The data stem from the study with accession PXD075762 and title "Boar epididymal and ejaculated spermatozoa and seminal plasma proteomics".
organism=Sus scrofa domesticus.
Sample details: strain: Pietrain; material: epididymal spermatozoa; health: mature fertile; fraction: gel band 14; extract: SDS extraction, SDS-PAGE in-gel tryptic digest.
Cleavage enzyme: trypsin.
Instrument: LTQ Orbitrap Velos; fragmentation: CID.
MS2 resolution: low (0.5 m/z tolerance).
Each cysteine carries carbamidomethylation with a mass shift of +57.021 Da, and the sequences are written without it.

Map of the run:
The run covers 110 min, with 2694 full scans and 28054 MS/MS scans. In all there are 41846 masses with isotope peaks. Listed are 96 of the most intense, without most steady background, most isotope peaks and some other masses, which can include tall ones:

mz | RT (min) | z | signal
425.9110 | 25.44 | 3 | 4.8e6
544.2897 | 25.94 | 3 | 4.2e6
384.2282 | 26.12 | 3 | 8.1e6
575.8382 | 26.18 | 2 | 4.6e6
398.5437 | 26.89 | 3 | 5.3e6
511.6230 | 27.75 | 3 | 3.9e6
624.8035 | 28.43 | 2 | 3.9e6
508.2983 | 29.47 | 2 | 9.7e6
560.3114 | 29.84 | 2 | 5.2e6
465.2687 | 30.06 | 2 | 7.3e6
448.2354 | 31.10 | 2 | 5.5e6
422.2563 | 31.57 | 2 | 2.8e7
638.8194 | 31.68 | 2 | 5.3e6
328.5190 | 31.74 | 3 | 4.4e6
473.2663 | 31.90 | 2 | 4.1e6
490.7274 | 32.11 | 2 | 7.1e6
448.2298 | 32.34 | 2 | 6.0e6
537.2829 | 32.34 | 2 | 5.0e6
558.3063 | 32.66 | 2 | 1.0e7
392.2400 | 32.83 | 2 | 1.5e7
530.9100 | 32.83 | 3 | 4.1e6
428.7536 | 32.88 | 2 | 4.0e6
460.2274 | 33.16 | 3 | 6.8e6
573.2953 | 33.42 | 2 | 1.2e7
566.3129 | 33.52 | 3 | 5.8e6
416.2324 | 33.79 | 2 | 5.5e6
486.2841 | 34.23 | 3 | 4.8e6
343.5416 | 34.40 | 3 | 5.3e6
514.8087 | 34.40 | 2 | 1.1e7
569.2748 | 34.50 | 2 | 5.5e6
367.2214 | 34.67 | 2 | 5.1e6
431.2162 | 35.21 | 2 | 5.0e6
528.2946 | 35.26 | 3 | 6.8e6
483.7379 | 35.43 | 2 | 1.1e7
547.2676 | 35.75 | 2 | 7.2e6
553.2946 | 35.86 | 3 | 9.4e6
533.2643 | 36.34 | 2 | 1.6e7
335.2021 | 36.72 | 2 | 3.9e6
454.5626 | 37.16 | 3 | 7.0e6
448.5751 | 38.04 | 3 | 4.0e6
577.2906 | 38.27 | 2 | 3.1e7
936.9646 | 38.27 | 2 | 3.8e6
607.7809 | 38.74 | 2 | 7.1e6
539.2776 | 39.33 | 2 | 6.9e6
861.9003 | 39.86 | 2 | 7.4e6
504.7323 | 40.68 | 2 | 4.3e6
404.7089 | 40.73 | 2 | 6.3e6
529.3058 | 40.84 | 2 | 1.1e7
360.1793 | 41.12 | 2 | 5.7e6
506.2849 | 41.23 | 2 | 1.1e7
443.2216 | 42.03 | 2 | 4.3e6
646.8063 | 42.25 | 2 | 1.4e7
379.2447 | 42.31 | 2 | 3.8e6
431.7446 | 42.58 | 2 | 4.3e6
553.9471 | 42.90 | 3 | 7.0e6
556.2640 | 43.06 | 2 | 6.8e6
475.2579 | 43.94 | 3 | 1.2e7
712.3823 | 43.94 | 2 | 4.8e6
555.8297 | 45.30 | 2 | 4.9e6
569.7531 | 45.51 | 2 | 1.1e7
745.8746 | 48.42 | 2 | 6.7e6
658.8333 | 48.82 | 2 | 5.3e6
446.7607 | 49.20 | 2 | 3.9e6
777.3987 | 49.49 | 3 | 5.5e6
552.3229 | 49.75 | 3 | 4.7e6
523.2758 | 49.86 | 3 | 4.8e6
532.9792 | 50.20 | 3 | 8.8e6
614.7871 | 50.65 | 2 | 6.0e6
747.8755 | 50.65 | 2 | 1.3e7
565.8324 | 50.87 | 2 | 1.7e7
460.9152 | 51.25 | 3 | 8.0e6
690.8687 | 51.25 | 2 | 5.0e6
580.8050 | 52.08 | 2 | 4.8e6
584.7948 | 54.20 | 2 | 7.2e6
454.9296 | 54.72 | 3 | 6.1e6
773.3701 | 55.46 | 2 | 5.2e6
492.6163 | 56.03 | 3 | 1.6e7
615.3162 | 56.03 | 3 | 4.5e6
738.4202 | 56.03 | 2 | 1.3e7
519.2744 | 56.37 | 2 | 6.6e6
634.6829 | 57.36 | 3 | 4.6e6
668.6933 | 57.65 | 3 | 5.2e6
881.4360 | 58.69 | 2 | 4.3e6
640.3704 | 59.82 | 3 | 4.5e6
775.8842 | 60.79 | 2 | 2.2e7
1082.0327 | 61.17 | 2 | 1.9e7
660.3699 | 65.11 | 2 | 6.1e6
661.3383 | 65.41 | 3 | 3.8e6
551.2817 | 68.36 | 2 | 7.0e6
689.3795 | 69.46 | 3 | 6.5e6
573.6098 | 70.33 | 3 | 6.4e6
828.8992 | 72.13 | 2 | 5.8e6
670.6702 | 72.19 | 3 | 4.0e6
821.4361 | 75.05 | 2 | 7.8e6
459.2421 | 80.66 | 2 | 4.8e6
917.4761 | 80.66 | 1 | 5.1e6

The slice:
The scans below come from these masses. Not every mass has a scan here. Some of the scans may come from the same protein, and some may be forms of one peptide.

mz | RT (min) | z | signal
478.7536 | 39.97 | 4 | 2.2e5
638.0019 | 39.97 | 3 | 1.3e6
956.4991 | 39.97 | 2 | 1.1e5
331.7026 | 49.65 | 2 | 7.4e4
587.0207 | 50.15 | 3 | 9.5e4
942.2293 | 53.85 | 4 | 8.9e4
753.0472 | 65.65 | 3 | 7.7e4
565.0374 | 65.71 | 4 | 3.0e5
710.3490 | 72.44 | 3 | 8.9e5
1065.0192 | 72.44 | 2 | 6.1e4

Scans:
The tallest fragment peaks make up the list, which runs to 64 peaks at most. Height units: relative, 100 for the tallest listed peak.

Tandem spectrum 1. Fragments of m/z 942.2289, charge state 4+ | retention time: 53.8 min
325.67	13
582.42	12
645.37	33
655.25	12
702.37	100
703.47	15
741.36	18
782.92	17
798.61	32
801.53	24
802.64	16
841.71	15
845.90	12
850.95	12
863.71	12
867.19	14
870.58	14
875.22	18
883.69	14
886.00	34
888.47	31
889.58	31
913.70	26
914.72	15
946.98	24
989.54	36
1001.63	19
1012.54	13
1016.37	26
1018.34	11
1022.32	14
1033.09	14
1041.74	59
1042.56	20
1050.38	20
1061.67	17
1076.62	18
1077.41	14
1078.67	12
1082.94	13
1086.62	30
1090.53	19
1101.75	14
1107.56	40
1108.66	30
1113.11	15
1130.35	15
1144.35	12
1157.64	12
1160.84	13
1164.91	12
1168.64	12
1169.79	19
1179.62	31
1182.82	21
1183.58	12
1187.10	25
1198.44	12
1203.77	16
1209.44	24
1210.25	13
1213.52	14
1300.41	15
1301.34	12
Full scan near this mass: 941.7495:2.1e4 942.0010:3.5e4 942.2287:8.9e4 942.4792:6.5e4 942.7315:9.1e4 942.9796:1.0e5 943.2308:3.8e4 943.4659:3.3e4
Assigned peaks:
y6: 645.37
y7 +G: 702.37
y8 +V: 801.53
y9 +S: 888.47
y10 +T: 989.54
y11 +S: 1076.62
y21++: 1086.62
y31+++: 1090.53
b17++: 946.98
b22++: 1209.44
b9-NH3: 1012.54
y19++ or a9: 1001.63
y7 13C: 703.47
y8 13C: 802.64
Proposed sequence: KIQQGLFDVHNEANGIKIGPQQ(deam)CISTSVGPSASQR (0.30); else KIQQGLFDVHNEAN(deam)GIKIGPQQCISTSVGPSASQR (0.15); else KIQQGLFDVHNEANGIKIGPQ(deam)QCISTSVGPSASQR (0.10); else KIQQGLFDVHN(deam)EANGIKIGPQQCISTSVGPSASQR (0.10); else none of these (0.35)
Source protein: RAB2B, member RAS oncogene family (RAB2B, A0A8D0RT92), if the peptide is right

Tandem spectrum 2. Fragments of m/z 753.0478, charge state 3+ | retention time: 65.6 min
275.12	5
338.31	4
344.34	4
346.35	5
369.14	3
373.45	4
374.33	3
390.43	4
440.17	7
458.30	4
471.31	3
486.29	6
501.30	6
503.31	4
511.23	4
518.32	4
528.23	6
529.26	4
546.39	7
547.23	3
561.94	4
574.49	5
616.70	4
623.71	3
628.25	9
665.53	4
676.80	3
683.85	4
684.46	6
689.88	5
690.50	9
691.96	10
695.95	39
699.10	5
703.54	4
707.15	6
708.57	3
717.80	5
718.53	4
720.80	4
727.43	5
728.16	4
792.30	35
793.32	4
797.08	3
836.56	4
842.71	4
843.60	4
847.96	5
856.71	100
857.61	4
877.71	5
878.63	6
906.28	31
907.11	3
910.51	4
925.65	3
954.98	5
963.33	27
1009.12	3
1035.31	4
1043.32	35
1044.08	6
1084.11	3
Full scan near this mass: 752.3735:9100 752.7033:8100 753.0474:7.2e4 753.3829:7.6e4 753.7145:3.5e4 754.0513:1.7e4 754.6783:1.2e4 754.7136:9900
Assigned peaks:
y6: 836.56
y9++ +NTA: 561.94
y11++ +FI: 691.96
y12++ +A: 727.43
y13++ +E: 792.30
y14++ +E: 856.71
y15++ +V: 906.28
y16++ +N: 963.33
y17++ +C: 1043.32
y17+++: 695.95
y5-H2O: 690.50
Proposed sequence: TACNVEEAFINTAKEIYRK (0.99)
Source protein: RAB2B, member RAS oncogene family (RAB2B, A0A8D0RT92)

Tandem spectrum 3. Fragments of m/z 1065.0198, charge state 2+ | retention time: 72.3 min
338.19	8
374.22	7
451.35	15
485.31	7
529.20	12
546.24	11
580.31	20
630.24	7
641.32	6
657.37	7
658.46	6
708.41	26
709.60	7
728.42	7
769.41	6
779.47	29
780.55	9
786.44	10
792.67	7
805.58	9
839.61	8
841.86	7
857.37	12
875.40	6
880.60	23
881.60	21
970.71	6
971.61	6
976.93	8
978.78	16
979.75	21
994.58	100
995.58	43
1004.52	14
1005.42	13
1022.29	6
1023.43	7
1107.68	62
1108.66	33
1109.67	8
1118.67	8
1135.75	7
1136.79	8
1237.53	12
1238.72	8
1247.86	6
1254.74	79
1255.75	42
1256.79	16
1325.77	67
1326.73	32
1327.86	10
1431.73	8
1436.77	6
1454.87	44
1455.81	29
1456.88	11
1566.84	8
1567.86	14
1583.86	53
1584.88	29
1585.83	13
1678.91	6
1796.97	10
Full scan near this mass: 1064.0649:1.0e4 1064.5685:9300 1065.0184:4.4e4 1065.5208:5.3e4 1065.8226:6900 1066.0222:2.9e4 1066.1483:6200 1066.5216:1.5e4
Compared with scan 2, the neutral mass is about 128.10 Da lighter. Shifted by that mass, divided by the ion's charge: that scan's y6 to 708.41 (y5 here), y14++ to 792.67 (y13++ here), y15++ to 841.86 (y14++ here).
Assigned peaks:
y2 +YR: 338.19
y3 +I: 451.35
y4 +E: 580.31
y5 +K: 708.41
y6 +A: 779.47
y7 +T: 880.60
y8 +N: 994.58
y9 +I: 1107.68
y10 +F: 1254.74
y11 +A: 1325.77
y12 +E: 1454.87
y13 +E: 1583.86
y13++: 792.67
y14++ +V: 841.86
y15 +N: 1796.97
b5: 546.24
b8 +EEA: 875.40
b10 +FI: 1135.75
b15: 1678.91
y12-H2O: 1436.77
y13-NH3: 1566.84
b5-NH3: 529.20
b6-H2O: 657.37
b7-H2O: 786.44
b8-H2O: 857.37
b9-H2O: 1004.52
b10-NH3: 1118.67
y5 13C: 709.60
y6 13C: 780.55
y8 13C: 995.58
y9 13C: 1108.66
y10 13C: 1255.75
y11 13C: 1326.73
y12 13C: 1455.81
y13 13C: 1584.88
Proposed sequence: TACNVEEAFINTAKEIYR (0.99)
Source protein: RAB2B, member RAS oncogene family (RAB2B, A0A8D0RT92)

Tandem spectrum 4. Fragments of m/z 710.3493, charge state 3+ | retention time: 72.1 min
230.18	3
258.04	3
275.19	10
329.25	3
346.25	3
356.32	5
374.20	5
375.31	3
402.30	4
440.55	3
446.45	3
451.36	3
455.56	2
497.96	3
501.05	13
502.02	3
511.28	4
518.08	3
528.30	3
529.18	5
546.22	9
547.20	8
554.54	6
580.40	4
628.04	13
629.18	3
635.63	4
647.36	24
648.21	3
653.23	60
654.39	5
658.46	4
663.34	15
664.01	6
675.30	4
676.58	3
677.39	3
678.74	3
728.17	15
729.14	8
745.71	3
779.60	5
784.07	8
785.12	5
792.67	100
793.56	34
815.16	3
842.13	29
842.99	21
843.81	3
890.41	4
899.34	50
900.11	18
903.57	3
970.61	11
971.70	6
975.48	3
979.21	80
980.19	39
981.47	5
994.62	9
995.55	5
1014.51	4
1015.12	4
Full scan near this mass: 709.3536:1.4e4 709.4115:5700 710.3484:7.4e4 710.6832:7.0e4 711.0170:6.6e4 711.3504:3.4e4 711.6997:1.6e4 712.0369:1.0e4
The same neutral mass as scan 3, in a different charge state and at about the same time. Recurring here: scan 3's b5, y3, y4, y8, y13++ and y14++.
Assigned peaks:
y3 +IYR: 451.36
y4 +E: 580.40
y8: 994.62
y9++ +I: 554.54
y10++ +F: 628.04
y11++ +A: 663.34
y12++ +E: 728.17
y13++ +E: 792.67
y14++ +V: 842.13
y15++ +N: 899.34
y16++ +C: 979.21
y16+++: 653.23
y17++ +A: 1014.51
b5: 546.22
b6 +E: 675.30
y8 13C: 995.55
Proposed sequence: TACNVEEAFINTAKEIYR (0.99)
Source protein: RAB2B, member RAS oncogene family (RAB2B, A0A8D0RT92)

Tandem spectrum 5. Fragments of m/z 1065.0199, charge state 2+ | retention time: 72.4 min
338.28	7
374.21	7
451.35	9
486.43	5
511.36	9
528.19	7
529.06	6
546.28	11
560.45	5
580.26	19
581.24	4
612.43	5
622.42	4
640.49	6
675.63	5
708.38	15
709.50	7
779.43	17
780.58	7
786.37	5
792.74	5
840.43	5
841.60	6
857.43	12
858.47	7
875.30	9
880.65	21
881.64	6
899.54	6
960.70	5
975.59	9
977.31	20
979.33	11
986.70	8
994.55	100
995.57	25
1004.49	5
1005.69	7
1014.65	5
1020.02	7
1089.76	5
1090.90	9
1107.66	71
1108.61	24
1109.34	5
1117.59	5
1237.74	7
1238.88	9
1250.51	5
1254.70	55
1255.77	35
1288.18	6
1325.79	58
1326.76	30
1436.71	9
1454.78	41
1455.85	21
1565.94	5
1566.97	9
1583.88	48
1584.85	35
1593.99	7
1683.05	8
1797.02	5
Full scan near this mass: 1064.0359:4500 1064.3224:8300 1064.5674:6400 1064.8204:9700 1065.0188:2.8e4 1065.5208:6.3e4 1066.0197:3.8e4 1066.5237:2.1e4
Same precursor as scan 3 and at about the same time. Shared peaks include scan 3's y7, y8, y9, y10, y11, y12, y13 and y15.
Assigned peaks:
y2 +YR: 338.28
y3 +I: 451.35
y4 +E: 580.26
y5 +K: 708.38
y6 +A: 779.43
y7 +T: 880.65
y8 +N: 994.55
y9 +I: 1107.66
y10 +F: 1254.70
y11 +A: 1325.79
y12 +E: 1454.78
y13 +E: 1583.88
y14 +V: 1683.05
y15 +N: 1797.02
y16++ +C: 979.33
y17++ +A: 1014.65
b5: 546.28
b8 +EEA: 875.30
y9-H2O: 1089.76
y10-NH3: 1237.74
y12-H2O: 1436.71
y13-H2O: 1565.94
y17-H2O++: 1005.69
b5-H2O: 528.19
b7-H2O: 786.37
b8-H2O: 857.43
b9-H2O: 1004.49
b10-H2O: 1117.59
y4 13C: 581.24
y5 13C: 709.50
y6 13C: 780.58
y7 13C: 881.64
y8 13C: 995.57
y9 13C: 1108.61
y10 13C: 1255.77
y11 13C: 1326.76
y12 13C: 1455.85
y13 13C: 1584.85
Proposed sequence: TACNVEEAFINTAKEIYR (0.99)
Source protein: RAB2B, member RAS oncogene family (RAB2B, A0A8D0RT92)

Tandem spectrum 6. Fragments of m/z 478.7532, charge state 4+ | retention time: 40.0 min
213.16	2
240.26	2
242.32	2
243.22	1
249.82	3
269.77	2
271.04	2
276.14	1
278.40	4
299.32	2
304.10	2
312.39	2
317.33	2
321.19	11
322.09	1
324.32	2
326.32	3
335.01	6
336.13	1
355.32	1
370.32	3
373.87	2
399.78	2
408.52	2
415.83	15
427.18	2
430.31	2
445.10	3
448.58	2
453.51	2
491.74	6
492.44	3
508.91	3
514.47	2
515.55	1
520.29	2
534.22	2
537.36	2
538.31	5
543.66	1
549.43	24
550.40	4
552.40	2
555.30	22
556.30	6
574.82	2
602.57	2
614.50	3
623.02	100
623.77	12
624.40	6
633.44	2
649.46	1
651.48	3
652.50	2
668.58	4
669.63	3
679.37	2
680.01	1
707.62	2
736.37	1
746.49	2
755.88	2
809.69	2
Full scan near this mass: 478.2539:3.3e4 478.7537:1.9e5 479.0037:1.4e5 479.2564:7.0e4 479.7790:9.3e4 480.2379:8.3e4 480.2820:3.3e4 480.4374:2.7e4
Assigned peaks:
y3 +GIK: 317.33
y7: 746.49
y9++ +VH: 491.74
y10++ +D: 549.43
y11++ +F: 623.02
y11+++: 415.83
b3 +KIQ: 370.32
b4++ +Q: 249.82
b5 +G: 555.30
b5++: 278.40
b6 +L: 668.58
b6-NH3: 651.48
b5 13C: 556.30
b6-NH3 13C: 652.50
Proposed sequence: KIQQGLFDVHNEAN(deam)GIK (0.85); else KIQQGLFDVHN(deam)EANGIK (0.15)
Source protein: RAB2B, member RAS oncogene family (RAB2B, A0A8D0RT92)

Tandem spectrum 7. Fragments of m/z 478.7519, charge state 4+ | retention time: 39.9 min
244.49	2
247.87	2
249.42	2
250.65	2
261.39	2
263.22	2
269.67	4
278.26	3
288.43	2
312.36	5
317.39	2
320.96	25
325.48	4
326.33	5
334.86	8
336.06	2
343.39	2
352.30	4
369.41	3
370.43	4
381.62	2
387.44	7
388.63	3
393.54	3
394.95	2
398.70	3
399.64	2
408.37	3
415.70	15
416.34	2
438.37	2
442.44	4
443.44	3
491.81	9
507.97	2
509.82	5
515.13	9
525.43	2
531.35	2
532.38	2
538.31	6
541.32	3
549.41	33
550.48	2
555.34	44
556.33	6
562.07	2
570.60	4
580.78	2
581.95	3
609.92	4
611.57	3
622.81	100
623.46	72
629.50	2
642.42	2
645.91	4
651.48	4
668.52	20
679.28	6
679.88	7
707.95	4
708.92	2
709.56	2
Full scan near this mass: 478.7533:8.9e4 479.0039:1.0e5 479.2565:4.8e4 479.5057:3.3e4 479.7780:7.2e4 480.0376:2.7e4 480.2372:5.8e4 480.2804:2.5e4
Same precursor as scan 6 and at about the same time. Recurring here: scan 6's b5, b6, y9++, y10++, y11++ and y11+++.
Assigned peaks:
y9++: 491.81
y10++ +D: 549.41
y11++ +F: 622.81
y11+++: 415.70
b5: 555.34
b6 +L: 668.52
b6++: 334.86
y14+++ or b9++: 515.13
b5 13C: 556.33
Proposed sequence: KIQQGLFDVHNEAN(deam)GIK (0.80); else KIQQGLFDVHN(deam)EANGIK (0.15)
Source protein: RAB2B, member RAS oncogene family (RAB2B, A0A8D0RT92)

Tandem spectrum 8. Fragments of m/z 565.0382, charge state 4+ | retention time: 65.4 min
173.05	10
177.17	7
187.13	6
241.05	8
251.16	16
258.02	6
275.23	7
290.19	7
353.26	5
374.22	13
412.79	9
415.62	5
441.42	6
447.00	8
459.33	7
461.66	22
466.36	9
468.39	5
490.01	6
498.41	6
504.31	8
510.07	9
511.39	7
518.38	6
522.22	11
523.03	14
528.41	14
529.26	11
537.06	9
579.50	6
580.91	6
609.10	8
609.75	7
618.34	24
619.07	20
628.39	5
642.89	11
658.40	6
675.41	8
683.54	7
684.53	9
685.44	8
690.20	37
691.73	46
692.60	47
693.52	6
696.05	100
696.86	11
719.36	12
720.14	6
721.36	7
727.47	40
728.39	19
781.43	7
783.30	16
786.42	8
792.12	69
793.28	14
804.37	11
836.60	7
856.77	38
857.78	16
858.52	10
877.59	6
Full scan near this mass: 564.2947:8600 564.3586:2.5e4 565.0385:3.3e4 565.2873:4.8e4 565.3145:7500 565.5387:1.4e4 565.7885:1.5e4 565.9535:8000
The same neutral mass as scan 2, in a different charge state and at about the same time. Shared peaks include that scan's y6, y11++, y12++, y13++, y14++ and y17+++.
Assigned peaks:
y3 +YRK: 466.36
y4 +I: 579.50
y4++: 290.19
y6 +KE: 836.60
y10++: 618.34
y10+++: 412.79
y11++ +F: 691.73
y11+++: 461.66
y12++ +A: 727.47
y13++ +E: 792.12
y14++ +E: 856.77
y17+++ +CNV: 696.05
b2 +TA: 173.05
b6: 675.41
b7 +E: 804.37
y13+++ or b5-H2O: 528.41
Proposed sequence: TACNVEEAFINTAKEIYRK (0.99)
Source protein: RAB2B, member RAS oncogene family (RAB2B, A0A8D0RT92)

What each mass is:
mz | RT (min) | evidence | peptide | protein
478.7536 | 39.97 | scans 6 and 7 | KIQQGLFDVHNEAN(deam)GIK (site uncertain) | RAB2B
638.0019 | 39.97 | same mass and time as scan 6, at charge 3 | KIQQGLFDVHNEAN(deam)GIK (site uncertain) | RAB2B
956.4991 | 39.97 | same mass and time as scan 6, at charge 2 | KIQQGLFDVHNEAN(deam)GIK (site uncertain) | RAB2B
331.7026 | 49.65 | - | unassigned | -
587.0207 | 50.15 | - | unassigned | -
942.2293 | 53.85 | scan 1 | KIQQGLFDVHNEANGIKIGPQQ(deam)CISTSVGPSASQR (only a guess) | RAB2B, if the peptide is right
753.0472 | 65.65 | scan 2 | TACNVEEAFINTAKEIYRK | RAB2B
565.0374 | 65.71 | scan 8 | TACNVEEAFINTAKEIYRK | RAB2B
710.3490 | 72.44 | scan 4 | TACNVEEAFINTAKEIYR | RAB2B
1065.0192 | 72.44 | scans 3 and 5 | TACNVEEAFINTAKEIYR | RAB2B

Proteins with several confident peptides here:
- Scans 2, 3, 4, 5, 6, 7 and 8: 3 peptides of RAB2B, member RAS oncogene family (RAB2B, A0A8D0RT92). These scans cover residues 152-186 of its 216 residues. Scan 1 may belong here too.